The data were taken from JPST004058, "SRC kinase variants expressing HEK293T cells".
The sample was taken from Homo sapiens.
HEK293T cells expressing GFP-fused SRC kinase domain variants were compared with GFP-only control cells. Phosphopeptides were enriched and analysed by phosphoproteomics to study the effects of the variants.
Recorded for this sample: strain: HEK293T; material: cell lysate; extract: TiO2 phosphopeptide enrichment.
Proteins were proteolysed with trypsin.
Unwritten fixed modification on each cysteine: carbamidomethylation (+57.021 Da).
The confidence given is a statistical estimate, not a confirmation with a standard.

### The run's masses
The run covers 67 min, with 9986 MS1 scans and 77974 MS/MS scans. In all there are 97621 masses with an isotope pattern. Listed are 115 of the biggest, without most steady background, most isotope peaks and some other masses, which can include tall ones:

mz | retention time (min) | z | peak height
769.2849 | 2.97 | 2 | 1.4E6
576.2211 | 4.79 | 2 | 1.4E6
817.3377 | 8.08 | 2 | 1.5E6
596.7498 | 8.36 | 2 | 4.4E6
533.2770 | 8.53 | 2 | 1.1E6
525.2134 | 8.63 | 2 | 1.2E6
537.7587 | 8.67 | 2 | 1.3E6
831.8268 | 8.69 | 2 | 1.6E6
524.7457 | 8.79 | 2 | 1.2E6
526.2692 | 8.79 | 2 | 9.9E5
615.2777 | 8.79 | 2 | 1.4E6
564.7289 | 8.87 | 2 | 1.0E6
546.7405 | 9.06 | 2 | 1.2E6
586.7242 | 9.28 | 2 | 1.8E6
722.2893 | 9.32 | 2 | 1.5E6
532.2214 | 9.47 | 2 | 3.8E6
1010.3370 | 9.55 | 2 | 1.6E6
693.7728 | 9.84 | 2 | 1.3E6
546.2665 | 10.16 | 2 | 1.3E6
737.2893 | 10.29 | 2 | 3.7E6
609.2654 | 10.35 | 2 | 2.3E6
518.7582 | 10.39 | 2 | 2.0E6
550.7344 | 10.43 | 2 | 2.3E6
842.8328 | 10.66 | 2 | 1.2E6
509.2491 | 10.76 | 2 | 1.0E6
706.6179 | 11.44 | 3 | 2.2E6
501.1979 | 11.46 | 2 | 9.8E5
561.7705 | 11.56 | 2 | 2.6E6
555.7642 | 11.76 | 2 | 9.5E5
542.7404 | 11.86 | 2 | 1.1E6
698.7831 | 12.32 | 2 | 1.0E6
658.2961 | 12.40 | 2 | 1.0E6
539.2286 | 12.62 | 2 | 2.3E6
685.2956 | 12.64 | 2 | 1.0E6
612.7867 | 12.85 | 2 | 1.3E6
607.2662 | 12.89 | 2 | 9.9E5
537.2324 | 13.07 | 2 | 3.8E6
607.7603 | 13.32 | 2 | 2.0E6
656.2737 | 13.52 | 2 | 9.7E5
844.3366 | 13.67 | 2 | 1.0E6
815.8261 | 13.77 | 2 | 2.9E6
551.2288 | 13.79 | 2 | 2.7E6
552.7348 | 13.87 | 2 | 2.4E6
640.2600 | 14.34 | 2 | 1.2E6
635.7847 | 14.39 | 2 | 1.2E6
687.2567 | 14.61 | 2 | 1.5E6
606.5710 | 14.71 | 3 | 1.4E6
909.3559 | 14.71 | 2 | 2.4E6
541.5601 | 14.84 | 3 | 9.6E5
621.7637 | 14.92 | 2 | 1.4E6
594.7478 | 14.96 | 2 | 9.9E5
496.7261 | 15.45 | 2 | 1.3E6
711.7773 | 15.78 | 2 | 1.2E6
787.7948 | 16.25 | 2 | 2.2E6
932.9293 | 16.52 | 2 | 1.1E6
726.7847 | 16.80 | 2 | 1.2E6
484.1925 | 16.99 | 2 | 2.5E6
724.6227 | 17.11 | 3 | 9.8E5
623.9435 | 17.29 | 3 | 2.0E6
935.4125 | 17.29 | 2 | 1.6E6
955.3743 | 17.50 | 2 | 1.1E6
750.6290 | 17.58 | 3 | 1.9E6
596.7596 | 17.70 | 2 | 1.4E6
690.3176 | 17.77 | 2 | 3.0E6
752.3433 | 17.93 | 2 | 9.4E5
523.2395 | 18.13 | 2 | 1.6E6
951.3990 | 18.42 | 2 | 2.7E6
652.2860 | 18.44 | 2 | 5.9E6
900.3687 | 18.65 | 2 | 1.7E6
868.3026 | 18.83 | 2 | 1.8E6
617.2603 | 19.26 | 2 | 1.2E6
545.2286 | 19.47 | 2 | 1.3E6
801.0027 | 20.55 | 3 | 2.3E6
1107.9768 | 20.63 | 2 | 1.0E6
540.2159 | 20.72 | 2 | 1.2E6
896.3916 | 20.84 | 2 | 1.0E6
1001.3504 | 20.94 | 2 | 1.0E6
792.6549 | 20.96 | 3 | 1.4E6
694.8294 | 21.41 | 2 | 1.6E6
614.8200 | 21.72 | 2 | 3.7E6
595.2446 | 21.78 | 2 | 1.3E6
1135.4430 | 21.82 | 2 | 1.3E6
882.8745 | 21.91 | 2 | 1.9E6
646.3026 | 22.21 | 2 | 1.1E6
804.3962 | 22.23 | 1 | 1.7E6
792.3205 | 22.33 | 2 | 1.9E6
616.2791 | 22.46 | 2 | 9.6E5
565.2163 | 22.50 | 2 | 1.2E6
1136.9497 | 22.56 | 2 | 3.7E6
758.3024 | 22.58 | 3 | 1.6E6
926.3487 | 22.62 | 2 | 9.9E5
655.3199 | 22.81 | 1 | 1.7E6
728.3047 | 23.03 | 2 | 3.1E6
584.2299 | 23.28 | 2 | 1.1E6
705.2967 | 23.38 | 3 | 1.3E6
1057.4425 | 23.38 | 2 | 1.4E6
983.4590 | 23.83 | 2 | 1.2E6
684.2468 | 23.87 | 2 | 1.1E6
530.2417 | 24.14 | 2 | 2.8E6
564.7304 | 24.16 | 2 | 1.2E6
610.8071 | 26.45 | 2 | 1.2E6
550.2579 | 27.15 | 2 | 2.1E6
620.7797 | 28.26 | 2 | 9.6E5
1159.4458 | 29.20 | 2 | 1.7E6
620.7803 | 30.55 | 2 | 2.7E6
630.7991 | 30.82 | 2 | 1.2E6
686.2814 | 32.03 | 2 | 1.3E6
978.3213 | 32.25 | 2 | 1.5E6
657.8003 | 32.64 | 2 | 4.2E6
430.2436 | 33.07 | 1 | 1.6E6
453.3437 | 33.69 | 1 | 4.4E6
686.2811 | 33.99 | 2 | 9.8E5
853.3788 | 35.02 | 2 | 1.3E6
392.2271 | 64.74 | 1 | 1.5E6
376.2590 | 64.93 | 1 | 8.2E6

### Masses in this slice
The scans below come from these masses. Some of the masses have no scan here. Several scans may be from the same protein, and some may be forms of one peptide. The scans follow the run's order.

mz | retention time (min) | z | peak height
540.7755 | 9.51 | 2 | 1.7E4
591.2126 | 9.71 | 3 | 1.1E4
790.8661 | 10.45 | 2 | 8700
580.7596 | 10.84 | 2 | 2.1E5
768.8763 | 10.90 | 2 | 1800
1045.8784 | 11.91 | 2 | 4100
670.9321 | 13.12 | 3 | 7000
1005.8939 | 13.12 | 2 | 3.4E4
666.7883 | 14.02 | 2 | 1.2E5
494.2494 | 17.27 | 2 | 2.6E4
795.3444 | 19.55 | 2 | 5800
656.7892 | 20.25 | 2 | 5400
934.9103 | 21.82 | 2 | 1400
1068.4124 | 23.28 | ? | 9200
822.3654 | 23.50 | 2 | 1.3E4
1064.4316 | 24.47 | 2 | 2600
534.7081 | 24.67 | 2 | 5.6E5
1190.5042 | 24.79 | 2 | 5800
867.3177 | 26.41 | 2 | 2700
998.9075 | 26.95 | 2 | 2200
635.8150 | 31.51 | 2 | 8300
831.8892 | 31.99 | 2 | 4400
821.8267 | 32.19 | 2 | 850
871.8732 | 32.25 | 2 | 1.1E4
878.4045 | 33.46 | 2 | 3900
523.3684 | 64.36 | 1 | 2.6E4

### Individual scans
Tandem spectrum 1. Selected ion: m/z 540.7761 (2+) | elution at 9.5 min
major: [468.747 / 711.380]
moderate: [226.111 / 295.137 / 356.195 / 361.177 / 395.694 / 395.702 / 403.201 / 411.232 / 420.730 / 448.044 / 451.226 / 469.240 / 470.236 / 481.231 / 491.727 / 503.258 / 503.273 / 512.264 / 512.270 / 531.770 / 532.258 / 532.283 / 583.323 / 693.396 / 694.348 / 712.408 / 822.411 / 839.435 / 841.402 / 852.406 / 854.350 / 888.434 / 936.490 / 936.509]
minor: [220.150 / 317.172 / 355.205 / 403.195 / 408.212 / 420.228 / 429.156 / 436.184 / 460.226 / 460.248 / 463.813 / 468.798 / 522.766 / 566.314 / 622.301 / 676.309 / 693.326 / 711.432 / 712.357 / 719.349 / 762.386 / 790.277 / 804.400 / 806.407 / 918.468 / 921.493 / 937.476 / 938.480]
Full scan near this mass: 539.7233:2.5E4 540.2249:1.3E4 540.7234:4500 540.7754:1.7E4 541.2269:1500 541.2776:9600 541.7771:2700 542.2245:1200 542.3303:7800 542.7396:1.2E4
Fragment assignments:
355.205: y3 +HAK
470.236: y4 +D
583.323: y5 +I
711.380: y6 +Q
356.195: y6++
839.435: y7 +Q
420.228: y7++
936.490: y8 +P
468.747: y8++
512.264: y9++ +S
694.348: y6-NH3
822.411: y7-NH3
918.468: y8-H2O
503.258: y9-H2O++
531.770: precursor-H2O++
532.258: precursor-NH3++
719.349: internal PQQIDH
Rank 1: GSPQQIDHAK
Confidence: 99%

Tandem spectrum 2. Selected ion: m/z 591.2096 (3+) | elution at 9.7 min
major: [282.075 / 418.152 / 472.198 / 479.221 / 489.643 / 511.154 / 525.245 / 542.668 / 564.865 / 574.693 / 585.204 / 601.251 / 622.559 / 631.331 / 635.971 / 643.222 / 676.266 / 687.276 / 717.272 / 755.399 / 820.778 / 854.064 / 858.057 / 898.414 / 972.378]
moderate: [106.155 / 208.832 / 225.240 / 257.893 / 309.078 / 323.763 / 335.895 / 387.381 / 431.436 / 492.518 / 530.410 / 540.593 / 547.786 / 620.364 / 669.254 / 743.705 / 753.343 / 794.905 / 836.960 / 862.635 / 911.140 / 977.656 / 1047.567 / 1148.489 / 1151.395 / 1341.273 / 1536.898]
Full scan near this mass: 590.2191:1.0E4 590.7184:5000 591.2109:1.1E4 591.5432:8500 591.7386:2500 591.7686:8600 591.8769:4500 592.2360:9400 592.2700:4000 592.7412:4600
Fragment assignments:
418.152: y2 +Y[+79.9663]R
574.693: y7++
643.222: y8++ +H
585.204: precursor-H2O+++
Rank 1: DQENHY[+79.9663]TDRDY[+79.9663]R
Confidence: 90%

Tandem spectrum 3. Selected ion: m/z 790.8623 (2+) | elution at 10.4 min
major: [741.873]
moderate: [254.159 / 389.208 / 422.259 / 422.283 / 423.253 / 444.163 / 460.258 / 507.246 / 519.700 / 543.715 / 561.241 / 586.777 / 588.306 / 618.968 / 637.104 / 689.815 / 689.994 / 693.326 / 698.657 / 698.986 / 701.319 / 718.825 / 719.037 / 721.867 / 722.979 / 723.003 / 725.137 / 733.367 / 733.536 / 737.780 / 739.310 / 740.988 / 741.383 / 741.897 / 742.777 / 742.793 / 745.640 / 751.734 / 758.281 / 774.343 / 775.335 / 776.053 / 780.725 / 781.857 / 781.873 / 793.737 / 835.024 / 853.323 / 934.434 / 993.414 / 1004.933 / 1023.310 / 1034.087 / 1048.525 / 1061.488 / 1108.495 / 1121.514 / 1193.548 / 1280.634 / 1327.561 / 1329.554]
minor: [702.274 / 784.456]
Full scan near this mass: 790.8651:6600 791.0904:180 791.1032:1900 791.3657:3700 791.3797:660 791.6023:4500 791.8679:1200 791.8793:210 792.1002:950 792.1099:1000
Fragment assignments:
389.208: y4
460.258: y5 +A
588.306: y6 +Q
1061.488: y11
1327.561: y13 +S[+79.9663]V
254.159: b2 +RP
993.414: b9
561.241: b10++ +Q
422.259: b4-H3PO4
774.343: b7-H2O
741.873: precursor-H3PO4++
781.857: precursor-H2O++
Rank 1: RPS[+79.9663]VGSQSNQAGQGK
Confidence: 60%
Alternative assignments: RPSVGS[+79.9663]QSNQAGQGK (confidence 20%); RPSVGSQS[+79.9663]NQAGQGK (confidence 5%)
Positional isomers that this scan does not fully resolve.

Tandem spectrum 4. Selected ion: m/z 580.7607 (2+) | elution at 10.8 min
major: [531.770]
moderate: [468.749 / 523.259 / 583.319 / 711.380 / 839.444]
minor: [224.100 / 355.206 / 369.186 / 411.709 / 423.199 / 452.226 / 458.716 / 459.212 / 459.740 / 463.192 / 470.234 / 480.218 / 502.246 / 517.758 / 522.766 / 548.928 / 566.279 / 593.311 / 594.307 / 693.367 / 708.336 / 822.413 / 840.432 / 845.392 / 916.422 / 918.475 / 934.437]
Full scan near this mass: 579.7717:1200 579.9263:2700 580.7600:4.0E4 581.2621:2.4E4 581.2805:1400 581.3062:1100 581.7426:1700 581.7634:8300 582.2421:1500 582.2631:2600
Against scan 1, this peptide measures about 79.97 Da heavier. Shared peaks include that scan's y3, y4, y5, y6, y7 and y8++.
Fragment assignments:
355.206: y3 +HAK
470.234: y4 +D
583.319: y5 +I
711.380: y6 +Q
839.444: y7 +Q
468.749: y8++ +P
452.226: y4-H2O
693.367: y6-H2O
822.413: y7-NH3
411.709: y7-NH3++
918.475: y8-H2O
459.740: y8-H2O++
224.100: b3-H3PO4
480.218: b5-H3PO4
593.311: b6-H3PO4
708.336: b7-H3PO4
845.392: b8-H3PO4
423.199: b8-H3PO4++
916.422: b9-H3PO4
458.716: b9-H3PO4++
531.770: precursor-H3PO4++
Rank 1: GS[+79.9663]PQQIDHAK
Confidence: 99%

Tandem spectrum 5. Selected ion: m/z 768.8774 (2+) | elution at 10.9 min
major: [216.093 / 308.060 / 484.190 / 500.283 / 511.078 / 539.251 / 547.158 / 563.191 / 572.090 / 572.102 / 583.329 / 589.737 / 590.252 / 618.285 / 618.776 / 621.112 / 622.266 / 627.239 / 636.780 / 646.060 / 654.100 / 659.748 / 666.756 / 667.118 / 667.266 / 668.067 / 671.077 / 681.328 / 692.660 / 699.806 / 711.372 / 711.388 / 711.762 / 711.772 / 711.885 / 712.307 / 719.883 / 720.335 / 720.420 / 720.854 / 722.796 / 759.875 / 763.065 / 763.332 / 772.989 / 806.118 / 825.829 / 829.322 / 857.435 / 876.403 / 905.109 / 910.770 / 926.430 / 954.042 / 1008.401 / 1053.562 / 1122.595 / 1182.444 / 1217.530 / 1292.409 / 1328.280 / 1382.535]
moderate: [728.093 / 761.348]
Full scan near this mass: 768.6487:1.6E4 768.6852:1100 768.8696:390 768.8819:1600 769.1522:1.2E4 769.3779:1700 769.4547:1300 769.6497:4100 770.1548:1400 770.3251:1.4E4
Fragment assignments:
500.283: y4
857.435: y7 +TQQ
1053.562: y9 +PV
484.190: b4
1122.595: y10-H3PO4
763.332: b7-H2O
719.883: precursor-H3PO4++
759.875: precursor-H2O++
Rank 1: SKTS[+79.9663]PVTQQPQQK
Confidence: 70%
Alternative assignments: S[+79.9663]KTSPVTQQPQQK (confidence 20%)
Positional isomers that this scan does not fully resolve.

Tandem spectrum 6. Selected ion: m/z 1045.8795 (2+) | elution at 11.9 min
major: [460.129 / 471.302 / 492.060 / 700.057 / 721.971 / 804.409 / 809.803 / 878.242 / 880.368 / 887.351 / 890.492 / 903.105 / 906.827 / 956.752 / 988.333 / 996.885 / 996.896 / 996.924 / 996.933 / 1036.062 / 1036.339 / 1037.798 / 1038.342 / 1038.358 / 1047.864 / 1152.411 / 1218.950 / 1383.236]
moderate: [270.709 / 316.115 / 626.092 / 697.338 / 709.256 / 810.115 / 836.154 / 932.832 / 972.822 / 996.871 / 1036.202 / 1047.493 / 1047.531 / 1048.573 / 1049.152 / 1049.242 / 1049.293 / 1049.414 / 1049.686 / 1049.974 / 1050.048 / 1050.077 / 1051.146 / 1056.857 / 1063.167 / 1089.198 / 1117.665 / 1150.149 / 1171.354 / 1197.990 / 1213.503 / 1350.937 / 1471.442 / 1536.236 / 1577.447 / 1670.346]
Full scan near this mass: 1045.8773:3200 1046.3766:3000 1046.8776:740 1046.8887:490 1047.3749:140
Fragment assignments:
471.302: y4
1213.503: y11
878.242: b7
972.822: b17++
996.885: precursor-H3PO4++
Rank 1: S[+79.9663]YESSEDCSEAAGS[+79.9663]PARK
Confidence: 40%
Alternative assignments: SY[+79.9663]ESSEDCSEAAGS[+79.9663]PARK (confidence 20%); something else (confidence 40%)
Positional isomers that this scan does not fully resolve.

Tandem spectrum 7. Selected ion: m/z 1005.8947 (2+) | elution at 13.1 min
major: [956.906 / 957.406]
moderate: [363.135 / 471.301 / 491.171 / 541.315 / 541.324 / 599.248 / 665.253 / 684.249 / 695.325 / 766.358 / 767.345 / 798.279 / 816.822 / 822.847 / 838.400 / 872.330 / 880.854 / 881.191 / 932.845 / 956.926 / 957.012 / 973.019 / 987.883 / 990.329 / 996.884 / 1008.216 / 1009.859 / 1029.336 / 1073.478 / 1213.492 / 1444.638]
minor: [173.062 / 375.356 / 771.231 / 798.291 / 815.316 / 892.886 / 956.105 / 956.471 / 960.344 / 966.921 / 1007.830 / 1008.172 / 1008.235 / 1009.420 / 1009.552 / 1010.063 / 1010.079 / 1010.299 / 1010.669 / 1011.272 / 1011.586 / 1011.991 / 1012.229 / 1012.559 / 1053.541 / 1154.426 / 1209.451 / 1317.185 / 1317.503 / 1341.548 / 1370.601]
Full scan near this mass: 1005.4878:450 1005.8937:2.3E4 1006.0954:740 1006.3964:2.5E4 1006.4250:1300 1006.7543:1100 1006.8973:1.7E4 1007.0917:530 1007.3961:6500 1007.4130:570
Fragment assignments:
471.301: y4
695.325: y6 +GS[+79.9663]
766.358: y7 +A
1213.492: y11
880.854: y16++
798.279: b7
932.845: b17++
767.345: y15-H3PO4++
872.330: y16-NH3++
665.253: b6-H2O
956.906: precursor-H3PO4++
996.884: precursor-H2O++
957.406: precursor-H3PO4++ isotope
Rank 1: SYESSEDCSEAAGS[+79.9663]PARK
Confidence: 90%

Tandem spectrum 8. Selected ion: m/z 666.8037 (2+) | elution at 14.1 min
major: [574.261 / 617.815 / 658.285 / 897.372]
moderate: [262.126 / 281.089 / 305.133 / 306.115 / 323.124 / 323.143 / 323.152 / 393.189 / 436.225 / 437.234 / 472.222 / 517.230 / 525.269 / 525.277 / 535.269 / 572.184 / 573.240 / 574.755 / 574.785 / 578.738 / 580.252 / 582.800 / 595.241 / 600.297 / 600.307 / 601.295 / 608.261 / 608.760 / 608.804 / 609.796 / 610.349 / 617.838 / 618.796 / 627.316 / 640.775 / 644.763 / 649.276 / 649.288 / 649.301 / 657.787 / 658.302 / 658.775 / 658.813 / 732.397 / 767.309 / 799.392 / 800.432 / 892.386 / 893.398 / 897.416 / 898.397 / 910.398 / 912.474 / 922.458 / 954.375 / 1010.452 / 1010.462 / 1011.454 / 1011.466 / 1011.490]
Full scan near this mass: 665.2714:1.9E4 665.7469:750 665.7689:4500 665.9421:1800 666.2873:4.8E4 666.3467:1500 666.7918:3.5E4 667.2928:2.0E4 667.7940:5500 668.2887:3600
Fragment assignments:
897.372: y9
1010.452: y10 +L
574.261: y11++ +H
323.143: b3 +ANH
436.225: b4 +L
799.392: y9-H3PO4
912.474: y10-H3PO4
525.269: y11-H3PO4++
305.133: b3-H2O
306.115: b3-NH3
892.386: b10-H3PO4
617.815: precursor-H3PO4++
657.787: precursor-H2O++
658.285: precursor-NH3++
1011.454: y10 isotope
Rank 1: ANHLGDSGGT[+79.9663]PVK
Confidence: 50%
Alternative assignments: ANHLGDS[+79.9663]GGTPVK (confidence 35%)
Positional isomers that this scan does not fully resolve.

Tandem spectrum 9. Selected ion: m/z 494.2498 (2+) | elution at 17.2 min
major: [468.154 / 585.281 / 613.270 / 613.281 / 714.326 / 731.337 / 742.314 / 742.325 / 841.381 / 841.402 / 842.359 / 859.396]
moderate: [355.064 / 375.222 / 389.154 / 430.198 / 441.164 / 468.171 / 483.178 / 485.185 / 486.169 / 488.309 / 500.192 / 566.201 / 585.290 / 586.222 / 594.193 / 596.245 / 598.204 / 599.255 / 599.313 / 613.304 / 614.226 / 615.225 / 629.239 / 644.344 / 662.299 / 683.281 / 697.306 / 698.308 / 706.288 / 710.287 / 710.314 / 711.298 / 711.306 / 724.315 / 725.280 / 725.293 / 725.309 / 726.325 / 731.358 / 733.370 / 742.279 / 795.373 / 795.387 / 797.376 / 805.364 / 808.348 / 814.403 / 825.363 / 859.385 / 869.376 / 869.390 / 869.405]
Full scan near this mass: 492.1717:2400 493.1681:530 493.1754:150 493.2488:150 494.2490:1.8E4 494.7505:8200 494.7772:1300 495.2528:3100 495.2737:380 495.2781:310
Fragment assignments:
375.222: y3 +EVK
488.309: y4 +L
731.337: y5 +Y[+79.9663]
859.396: y6 +Q
430.198: y6++
500.192: b3 +KQY[+79.9663]
613.270: b4 +L
742.314: b5 +E
841.381: b6 +V
842.359: y6-NH3
596.245: b4-NH3
724.315: b5-H2O
725.293: b5-NH3
585.281: a4
Rank 1: KQY[+79.9663]LEVK
Confidence: 99%

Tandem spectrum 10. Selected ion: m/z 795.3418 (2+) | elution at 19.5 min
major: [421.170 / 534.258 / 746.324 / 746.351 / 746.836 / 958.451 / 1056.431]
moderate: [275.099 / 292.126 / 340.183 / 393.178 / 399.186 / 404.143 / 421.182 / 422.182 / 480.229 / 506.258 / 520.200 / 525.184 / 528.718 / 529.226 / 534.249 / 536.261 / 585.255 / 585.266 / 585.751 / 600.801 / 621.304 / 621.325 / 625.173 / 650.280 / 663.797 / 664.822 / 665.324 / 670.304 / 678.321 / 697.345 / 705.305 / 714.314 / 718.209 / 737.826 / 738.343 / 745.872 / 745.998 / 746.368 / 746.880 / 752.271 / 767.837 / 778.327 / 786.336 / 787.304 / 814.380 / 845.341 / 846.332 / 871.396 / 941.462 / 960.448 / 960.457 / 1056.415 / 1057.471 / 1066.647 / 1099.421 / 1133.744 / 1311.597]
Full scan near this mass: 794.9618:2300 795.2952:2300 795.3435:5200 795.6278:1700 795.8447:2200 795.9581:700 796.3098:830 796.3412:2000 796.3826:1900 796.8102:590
Fragment assignments:
621.304: y5
678.321: y6 +G
845.341: y7 +S[+79.9663]
1056.431: y9 +PN
528.718: y9++
585.255: y10++ +L
292.126: b2 +YQ
421.170: b3 +E
534.258: b4 +L
958.451: y9-H3PO4
520.200: y9-NH3++
536.261: y10-H3PO4++
600.801: y11-H3PO4++
664.822: y12-H3PO4++
705.305: y12-NH3++
275.099: b2-NH3
404.143: b3-NH3
814.380: b7-H3PO4
871.396: b8-H3PO4
393.178: a3
506.258: a4
746.351: precursor-H3PO4++
786.336: precursor-H2O++
340.183: internal ELP
585.751: y10++ isotope
665.324: y12-H3PO4++ isotope
Rank 1: YQELPNS[+79.9663]GPPHDR
Confidence: 99%

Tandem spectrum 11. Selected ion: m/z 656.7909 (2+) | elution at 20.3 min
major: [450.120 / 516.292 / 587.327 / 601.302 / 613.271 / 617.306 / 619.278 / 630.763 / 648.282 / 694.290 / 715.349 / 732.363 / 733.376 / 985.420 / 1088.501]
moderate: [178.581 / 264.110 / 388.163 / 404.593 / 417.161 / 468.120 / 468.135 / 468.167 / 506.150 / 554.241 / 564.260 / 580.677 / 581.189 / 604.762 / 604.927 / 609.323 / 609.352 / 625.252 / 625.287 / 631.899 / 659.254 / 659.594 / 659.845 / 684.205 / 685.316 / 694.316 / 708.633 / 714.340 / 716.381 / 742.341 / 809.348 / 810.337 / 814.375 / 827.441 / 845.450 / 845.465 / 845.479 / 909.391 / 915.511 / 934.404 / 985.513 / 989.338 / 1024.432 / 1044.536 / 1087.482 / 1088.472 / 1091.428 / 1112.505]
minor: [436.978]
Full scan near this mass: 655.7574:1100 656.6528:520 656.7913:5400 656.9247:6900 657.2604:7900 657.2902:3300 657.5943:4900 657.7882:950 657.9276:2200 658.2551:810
Fragment assignments:
619.278: y5
732.363: y6 +L
845.450: y7 +L
1088.472: y8 +Y[+79.9663]
613.271: y9++ +H
468.135: b3 +SHY[+79.9663]
694.290: b5 +LL
1024.432: b8 +NES
714.340: y6-H2O
715.349: y6-NH3
827.441: y7-H2O
604.762: y9-NH3++
450.120: b3-H2O
648.282: precursor-NH3++
Rank 1: SHY[+79.9663]LLNESNR
Confidence: 95%

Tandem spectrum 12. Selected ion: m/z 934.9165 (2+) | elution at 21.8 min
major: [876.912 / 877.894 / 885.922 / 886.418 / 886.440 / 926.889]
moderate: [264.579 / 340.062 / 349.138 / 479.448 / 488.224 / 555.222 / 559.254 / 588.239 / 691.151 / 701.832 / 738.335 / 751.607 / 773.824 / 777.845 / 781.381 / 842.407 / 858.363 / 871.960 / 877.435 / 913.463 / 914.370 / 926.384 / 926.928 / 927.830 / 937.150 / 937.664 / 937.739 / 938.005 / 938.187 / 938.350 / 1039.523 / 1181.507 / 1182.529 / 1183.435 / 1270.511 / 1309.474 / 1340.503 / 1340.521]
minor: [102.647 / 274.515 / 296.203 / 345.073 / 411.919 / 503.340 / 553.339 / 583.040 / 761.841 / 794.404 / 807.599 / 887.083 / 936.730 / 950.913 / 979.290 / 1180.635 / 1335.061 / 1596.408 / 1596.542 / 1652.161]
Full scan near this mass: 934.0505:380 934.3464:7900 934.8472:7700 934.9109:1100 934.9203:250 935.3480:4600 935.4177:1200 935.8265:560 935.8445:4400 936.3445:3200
Fragment assignments:
913.463: y8
1181.507: y10 +TS[+79.9663]
488.224: b4
559.254: b5 +A
1340.503: b12
858.363: b8-H3PO4
938.350: b8-H2O
885.922: precursor-H3PO4++
926.384: precursor-NH3++
Rank 1: DIQMAETS[+79.9663]PEGTKPER
Confidence: 80%
Alternative assignments: DIQMAET[+79.9663]SPEGTKPER (confidence 10%)
Positional isomers that this scan does not fully resolve.

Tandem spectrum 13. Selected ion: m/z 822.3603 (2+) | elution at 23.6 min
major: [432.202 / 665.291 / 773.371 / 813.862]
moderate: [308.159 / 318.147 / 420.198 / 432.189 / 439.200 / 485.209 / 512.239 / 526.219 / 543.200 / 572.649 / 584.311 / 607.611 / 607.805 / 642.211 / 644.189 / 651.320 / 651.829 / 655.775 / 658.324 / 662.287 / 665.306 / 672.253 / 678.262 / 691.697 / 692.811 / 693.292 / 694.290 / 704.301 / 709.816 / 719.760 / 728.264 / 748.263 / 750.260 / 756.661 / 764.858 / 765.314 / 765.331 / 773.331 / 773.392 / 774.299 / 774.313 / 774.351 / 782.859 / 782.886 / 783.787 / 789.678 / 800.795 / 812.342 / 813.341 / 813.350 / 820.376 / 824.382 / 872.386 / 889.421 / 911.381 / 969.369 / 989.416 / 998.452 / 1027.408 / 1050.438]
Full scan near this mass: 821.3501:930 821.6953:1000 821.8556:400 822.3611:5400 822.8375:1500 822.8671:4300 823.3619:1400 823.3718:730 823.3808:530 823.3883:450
Fragment assignments:
432.202: y3 +PCR
889.421: y7
642.211: b6
872.386: y7-NH3
773.371: precursor-H3PO4++
813.350: precursor-H2O++
Rank 1: KDSS[+79.9663]GSISEQLPCR
Confidence: 20%
Alternative assignments: KDS[+79.9663]SGSISEQLPCR (confidence 20%); KDSSGS[+79.9663]ISEQLPCR (confidence 20%); something else (confidence 40%)
Positional isomers that this scan does not fully resolve.

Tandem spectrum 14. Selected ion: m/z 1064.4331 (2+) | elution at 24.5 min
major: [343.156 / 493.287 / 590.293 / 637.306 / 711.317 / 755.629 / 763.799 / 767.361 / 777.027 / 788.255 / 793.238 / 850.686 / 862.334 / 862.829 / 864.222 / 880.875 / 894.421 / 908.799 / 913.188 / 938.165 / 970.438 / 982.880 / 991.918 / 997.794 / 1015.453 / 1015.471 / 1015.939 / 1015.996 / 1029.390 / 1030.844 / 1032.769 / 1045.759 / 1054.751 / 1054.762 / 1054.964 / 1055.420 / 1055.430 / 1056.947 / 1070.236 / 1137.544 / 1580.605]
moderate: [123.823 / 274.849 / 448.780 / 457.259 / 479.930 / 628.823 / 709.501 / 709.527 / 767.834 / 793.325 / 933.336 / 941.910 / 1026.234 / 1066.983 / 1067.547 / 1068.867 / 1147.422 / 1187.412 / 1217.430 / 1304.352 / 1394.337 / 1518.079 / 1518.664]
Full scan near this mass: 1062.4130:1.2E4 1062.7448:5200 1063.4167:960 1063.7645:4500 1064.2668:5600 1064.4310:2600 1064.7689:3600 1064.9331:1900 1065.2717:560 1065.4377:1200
Fragment assignments:
894.421: y9
1137.544: y12 +GVS
862.334: y17++
1147.422: b11
941.910: y20-H3PO4++
1015.453: precursor-H3PO4++
1055.430: precursor-H2O++
862.829: y17++ isotope
Rank 1: FSGIS[+79.9663]GCSDGVSQEGSASSTK
Confidence: 50%
Alternative assignments: FSGISGCS[+79.9663]DGVSQEGSASSTK (confidence 35%); something else (confidence 15%)
Positional isomers that this scan does not fully resolve.

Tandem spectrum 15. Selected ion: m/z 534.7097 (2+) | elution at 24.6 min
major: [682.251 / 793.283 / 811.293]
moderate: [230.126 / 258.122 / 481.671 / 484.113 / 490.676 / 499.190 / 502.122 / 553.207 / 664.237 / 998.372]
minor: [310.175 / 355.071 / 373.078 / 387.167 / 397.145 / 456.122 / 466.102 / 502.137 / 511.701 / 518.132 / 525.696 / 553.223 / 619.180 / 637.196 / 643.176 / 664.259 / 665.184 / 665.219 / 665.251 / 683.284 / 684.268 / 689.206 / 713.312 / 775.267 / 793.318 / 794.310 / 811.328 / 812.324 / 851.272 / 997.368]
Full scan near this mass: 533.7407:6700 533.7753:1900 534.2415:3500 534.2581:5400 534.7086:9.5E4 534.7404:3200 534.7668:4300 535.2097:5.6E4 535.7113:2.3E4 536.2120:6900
Fragment assignments:
310.175: y2 +YK
553.207: y3 +Y[+79.9663]
682.251: y4 +E
811.293: y5 +E
997.368: y6 +W
499.190: y6++
258.122: b2 +AW
387.167: b3 +E
664.237: y4-H2O
665.219: y4-NH3
793.283: y5-H2O
397.145: y5-H2O++
490.676: y6-NH3++
230.126: a2
525.696: precursor-H2O++
355.071: internal EY[+79.9663]-H2O
373.078: internal EY[+79.9663]
484.113: internal EEY[+79.9663]-H2O
502.122: internal EEY[+79.9663]
665.184: internal EEY[+79.9663]Y
Rank 1: AWEEY[+79.9663]YK
Confidence: 98%

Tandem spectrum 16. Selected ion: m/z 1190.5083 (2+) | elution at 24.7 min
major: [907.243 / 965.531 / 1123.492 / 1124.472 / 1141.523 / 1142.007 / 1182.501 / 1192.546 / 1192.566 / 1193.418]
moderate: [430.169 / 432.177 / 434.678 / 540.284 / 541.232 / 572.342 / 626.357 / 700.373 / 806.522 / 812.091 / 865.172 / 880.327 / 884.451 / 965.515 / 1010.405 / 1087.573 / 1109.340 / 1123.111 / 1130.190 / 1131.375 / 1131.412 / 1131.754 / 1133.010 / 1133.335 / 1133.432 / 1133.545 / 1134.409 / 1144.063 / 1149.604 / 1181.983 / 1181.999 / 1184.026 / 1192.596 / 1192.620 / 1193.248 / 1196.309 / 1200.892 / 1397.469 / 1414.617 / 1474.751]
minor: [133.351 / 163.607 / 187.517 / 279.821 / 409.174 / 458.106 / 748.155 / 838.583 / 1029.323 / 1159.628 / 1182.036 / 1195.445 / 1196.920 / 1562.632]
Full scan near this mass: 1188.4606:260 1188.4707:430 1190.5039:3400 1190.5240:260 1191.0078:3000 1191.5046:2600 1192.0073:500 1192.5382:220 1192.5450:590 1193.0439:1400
Fragment assignments:
700.373: y7
965.515: y10 +PPA
1149.604: y12 +PS
430.169: b3 +EHY
880.327: b7
1010.405: b19++
1133.432: b10-H3PO4
1397.469: b12-H2O
1141.523: precursor-H3PO4++
1181.983: precursor-NH3++
Rank 1: EHYPVSS[+79.9663]PSS[+79.9663]PSPPAQPGGVSR
Confidence: 40%
Alternative assignments: EHYPVS[+79.9663]SPSS[+79.9663]PSPPAQPGGVSR (confidence 15%); EHY[+79.9663]PVSSPSS[+79.9663]PSPPAQPGGVSR (confidence 10%); EHYPVSS[+79.9663]PS[+79.9663]SPSPPAQPGGVSR (confidence 10%); something else (confidence 25%)
Positional isomers that this scan does not fully resolve.

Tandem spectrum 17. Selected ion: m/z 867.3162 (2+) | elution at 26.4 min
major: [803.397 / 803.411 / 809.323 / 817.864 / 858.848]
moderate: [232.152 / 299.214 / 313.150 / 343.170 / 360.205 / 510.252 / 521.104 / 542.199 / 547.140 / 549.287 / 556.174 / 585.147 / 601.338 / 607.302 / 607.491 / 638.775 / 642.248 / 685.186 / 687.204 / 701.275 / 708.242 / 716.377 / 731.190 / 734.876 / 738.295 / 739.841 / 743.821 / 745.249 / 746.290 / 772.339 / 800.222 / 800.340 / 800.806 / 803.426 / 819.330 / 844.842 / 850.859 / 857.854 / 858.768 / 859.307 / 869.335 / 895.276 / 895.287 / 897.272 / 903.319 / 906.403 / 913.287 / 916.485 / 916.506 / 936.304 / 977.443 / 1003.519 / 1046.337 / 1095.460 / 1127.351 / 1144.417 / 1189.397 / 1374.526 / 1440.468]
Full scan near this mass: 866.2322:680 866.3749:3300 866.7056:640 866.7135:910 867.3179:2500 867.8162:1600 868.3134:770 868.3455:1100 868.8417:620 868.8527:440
Fragment assignments:
903.319: y7
542.199: b4
1189.397: b10-H2O
Rank 1: FFCSSDSTDCVS[+79.9663]NK
Confidence: 25%
Alternative assignments: FFCSS[+79.9663]DSTDCVSNK (confidence 10%); FFCSSDS[+79.9663]TDCVSNK (confidence 10%); FFCSSDST[+79.9663]DCVSNK (confidence 5%); something else (confidence 50%)
Positional isomers that this scan does not fully resolve.

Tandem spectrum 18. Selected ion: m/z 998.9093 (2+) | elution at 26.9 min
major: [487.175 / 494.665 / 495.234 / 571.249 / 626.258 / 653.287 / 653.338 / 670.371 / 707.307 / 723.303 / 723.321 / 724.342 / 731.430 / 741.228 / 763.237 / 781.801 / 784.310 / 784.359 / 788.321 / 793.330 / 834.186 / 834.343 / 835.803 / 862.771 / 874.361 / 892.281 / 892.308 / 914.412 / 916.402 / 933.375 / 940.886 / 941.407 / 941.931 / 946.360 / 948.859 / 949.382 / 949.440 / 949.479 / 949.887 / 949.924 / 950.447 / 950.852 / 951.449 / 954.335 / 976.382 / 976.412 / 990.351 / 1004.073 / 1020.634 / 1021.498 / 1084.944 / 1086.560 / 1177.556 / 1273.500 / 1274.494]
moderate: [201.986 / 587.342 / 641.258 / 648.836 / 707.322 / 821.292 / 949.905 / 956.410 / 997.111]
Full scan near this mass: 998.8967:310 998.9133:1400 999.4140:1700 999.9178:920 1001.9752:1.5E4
Fragment assignments:
626.258: y5
723.303: y6 +P
1273.500: y11
495.234: b5
653.287: b7 +SA
724.342: b8 +A
949.440: b10 +PQ
1274.494: b13 +AS[+79.9663]S
707.307: b8-NH3
949.924: precursor-H3PO4++
Rank 1: QSHAASAAPQAS[+79.9663]SPPDYTM
Confidence: 25%
Alternative assignments: QSHAASAAPQASS[+79.9663]PPDYTM (confidence 20%); something else (confidence 55%)
Positional isomers that this scan does not fully resolve.

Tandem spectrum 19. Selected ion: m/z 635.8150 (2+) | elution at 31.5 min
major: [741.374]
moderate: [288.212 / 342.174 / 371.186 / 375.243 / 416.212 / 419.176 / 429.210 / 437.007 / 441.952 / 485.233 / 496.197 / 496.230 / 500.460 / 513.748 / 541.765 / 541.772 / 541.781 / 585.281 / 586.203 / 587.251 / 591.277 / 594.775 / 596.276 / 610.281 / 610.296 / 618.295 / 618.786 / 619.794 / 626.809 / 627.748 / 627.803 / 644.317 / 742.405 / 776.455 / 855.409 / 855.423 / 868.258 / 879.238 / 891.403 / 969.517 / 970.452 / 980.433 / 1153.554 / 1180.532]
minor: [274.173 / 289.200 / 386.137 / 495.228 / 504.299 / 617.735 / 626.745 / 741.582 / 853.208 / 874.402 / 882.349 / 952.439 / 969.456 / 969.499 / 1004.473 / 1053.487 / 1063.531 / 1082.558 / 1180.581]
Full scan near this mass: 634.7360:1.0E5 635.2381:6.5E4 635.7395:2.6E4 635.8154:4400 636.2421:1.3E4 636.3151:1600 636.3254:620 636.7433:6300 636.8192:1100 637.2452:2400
Fragment assignments:
644.317: y4
741.374: y5 +P
371.186: y5++
855.409: y6 +N
969.456: y7 +N
485.233: y7++
1082.558: y8 +L
541.772: y8++
585.281: y9++ +S
416.212: b4
952.439: y7-NH3
610.281: b6-NH3
274.173: a3
626.809: precursor-H2O++
342.174: internal LNN
429.210: internal SLNN
Rank 1: TSLNNPY[+79.9663]IIR
Confidence: 99%

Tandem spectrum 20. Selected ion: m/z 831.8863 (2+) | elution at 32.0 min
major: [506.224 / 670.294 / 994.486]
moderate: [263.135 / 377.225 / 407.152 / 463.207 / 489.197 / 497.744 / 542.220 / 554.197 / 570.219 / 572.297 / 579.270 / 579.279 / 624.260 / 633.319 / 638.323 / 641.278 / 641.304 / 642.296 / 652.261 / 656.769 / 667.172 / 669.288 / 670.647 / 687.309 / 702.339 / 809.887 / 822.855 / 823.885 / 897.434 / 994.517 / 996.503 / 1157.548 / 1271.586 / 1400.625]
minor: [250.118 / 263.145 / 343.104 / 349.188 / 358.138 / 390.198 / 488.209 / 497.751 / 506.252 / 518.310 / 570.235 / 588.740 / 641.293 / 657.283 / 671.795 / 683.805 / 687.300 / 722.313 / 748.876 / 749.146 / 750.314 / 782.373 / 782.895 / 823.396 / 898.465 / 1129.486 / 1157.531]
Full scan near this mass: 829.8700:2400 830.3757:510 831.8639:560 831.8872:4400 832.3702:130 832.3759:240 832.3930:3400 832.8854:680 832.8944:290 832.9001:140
Fragment assignments:
633.319: y5
897.434: y7 +TY
994.486: y8 +P
497.744: y8++
1157.548: y9 +Y
579.279: y9++
1271.586: y10 +N
1400.625: y11 +E
263.135: b2 +VY
506.224: b4 +EN
669.288: b5 +Y
488.209: b4-H2O
489.197: b4-NH3
652.261: b5-NH3
641.293: a5
570.219: internal YENY
Rank 1: VYENYPTYDLTER
Confidence: 99%

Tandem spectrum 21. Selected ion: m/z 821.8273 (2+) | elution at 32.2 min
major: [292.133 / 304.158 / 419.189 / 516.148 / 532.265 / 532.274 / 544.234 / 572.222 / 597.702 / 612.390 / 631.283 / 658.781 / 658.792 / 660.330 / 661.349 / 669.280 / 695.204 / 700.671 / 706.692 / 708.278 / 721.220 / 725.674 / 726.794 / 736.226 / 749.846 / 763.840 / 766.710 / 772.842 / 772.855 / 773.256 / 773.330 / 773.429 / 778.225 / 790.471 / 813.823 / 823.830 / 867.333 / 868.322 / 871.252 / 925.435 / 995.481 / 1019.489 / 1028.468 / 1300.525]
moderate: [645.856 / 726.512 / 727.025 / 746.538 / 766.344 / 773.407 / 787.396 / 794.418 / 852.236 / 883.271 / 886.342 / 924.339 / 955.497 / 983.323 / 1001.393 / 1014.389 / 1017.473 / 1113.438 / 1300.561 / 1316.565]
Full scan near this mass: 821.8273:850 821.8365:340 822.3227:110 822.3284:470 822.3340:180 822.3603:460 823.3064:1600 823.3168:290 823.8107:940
Fragment assignments:
304.158: y2 +ER
419.189: y3 +D
532.274: y4 +I
660.330: y5 +Q
773.407: y6 +L
1017.473: y8 +DE
983.323: b8
1316.565: y11-H3PO4
658.781: y11-H3PO4++
852.236: b7-H2O
772.842: precursor-H3PO4++
Rank 1: DLDS[+79.9663]DDELQIDER
Confidence: 99%

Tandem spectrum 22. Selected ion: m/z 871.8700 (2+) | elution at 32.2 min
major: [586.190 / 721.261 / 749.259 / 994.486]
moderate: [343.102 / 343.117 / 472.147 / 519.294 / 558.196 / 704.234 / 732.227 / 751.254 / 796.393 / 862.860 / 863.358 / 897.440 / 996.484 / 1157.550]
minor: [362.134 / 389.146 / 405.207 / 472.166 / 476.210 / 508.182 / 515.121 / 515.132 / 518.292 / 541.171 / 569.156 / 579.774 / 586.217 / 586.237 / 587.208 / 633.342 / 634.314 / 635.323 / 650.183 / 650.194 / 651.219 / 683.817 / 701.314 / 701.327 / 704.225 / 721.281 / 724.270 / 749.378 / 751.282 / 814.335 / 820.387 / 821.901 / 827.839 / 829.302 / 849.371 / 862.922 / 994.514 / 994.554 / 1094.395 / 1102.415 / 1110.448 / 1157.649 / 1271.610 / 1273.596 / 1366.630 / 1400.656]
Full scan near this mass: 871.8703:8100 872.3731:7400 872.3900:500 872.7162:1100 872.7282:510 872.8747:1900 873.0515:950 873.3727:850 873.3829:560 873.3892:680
Against scan 20, the neutral mass is about 79.97 Da heavier. Recurring here: scan 20's y7, y8, y9 and y10. Shifted by that mass: scan 20's b2 to 343.102, b4 to 586.190, b5 to 749.259.
Fragment assignments:
405.207: y3 +TER
518.292: y4 +L
796.393: y6 +YD
897.440: y7 +T
994.486: y8 +P
1157.550: y9 +Y
1271.610: y10 +N
1400.656: y11 +E
343.102: b2 +VY[+79.9663]
472.147: b3 +E
586.190: b4 +N
749.259: b5 +Y
569.156: b4-NH3
732.227: b5-NH3
558.196: a4
721.261: a5
862.860: precursor-H2O++
863.358: precursor-NH3++
650.183: internal Y[+79.9663]ENY
Rank 1: VY[+79.9663]ENYPTYDLTER
Confidence: 99%

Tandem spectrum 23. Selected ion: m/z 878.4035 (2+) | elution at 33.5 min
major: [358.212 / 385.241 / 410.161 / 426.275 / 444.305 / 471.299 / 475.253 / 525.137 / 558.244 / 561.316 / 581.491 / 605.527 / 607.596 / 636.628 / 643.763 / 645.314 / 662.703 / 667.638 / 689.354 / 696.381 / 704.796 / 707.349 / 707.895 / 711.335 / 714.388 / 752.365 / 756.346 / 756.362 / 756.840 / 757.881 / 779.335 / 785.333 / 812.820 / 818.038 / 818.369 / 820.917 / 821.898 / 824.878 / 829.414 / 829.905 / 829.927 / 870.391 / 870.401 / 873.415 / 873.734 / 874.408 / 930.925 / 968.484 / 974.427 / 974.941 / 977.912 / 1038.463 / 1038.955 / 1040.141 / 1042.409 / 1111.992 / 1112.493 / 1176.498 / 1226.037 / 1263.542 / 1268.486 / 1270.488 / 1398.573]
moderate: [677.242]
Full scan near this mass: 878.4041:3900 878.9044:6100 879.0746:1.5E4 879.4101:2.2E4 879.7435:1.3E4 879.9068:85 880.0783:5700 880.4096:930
Fragment assignments:
475.253: y4
1042.409: y9
1398.573: y12 +IQD
756.346: y13++ +L
358.212: b3 +MIL
471.299: b4 +I
714.388: b6 +QD
1268.486: y11-NH3
707.349: y13-H3PO4++
696.381: b6-H2O
968.484: b9-H3PO4
1263.542: b11-H2O
829.414: precursor-H3PO4++
Rank 1: MILIQDGS[+79.9663]QNTNVDK
Confidence: 60%
Alternative assignments: MILIQDGSQNT[+79.9663]NVDK (confidence 15%); something else (confidence 25%)
Positional isomers that this scan does not fully resolve.

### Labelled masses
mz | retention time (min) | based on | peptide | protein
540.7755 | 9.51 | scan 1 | GSPQQIDHAK | KHSRP
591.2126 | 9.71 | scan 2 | DQENHY[+79.9663]TDRDY[+79.9663]R | NSRP1
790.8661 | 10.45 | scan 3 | RPS[+79.9663]VGSQSNQAGQGK (site uncertain) | PHF8
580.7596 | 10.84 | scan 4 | GS[+79.9663]PQQIDHAK | KHSRP
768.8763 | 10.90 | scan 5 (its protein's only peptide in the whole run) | SKTS[+79.9663]PVTQQPQQK (site uncertain) | EXD2 (rests on one peptide)
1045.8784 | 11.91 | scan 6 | S[+79.9663]YESSEDCSEAAGS[+79.9663]PARK (only a guess) | ALKBH5, if the peptide is right
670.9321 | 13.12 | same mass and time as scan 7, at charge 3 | SYESSEDCSEAAGS[+79.9663]PARK | ALKBH5
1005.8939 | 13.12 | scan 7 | SYESSEDCSEAAGS[+79.9663]PARK | ALKBH5
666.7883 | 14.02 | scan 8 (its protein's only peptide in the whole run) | ANHLGDSGGT[+79.9663]PVK (site uncertain) | TBC1D1 (rests on one peptide)
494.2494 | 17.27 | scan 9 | KQY[+79.9663]LEVK | ANKRD17
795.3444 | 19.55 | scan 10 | YQELPNS[+79.9663]GPPHDR | EIF2AK2
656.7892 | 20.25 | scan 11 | SHY[+79.9663]LLNESNR | NSD3
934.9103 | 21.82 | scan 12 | DIQMAETS[+79.9663]PEGTKPER (site uncertain) | MORC2
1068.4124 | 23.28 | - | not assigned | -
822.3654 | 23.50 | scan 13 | KDSS[+79.9663]GSISEQLPCR (only a guess) | KMT2C, if the peptide is right
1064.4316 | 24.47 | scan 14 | FSGIS[+79.9663]GCSDGVSQEGSASSTK (site uncertain) | RICTOR
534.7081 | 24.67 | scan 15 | AWEEY[+79.9663]YK | KHSRP (or a close relative)
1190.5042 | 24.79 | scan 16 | EHYPVSS[+79.9663]PSS[+79.9663]PSPPAQPGGVSR (only a guess) | ANKRD17, if the peptide is right
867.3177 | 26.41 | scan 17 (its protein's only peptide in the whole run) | FFCSSDSTDCVS[+79.9663]NK (only a guess) | EXO1, if the peptide is right (rests on one peptide)
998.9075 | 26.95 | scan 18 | QSHAASAAPQAS[+79.9663]SPPDYTM (only a guess) | FUBP3, if the peptide is right
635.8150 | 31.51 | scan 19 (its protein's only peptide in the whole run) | TSLNNPY[+79.9663]IIR | RPP38 (rests on one peptide)
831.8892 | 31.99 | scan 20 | VYENYPTYDLTER | DEK
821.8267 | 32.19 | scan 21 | DLDS[+79.9663]DDELQIDER | PHF8
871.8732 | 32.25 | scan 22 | VY[+79.9663]ENYPTYDLTER | DEK
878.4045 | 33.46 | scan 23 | MILIQDGS[+79.9663]QNTNVDK (uncertain) | KHSRP, if the peptide is right
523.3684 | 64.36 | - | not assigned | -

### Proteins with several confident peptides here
- Scans 1, 4 and 15: 2 peptides of Far upstream element-binding protein 2 (KHSRP, Q92945). These scans cover residues 479-488 and 621-627 of its 711 residues. 1 of the peptides could also come from a close relative. Scan 23 may belong here too.
- Scans 3 and 21: 2 peptides of Histone lysine demethylase PHF8 (PHF8, Q9UPP1). These scans cover residues 648-660 and 1019-1033 of its 1060 residues.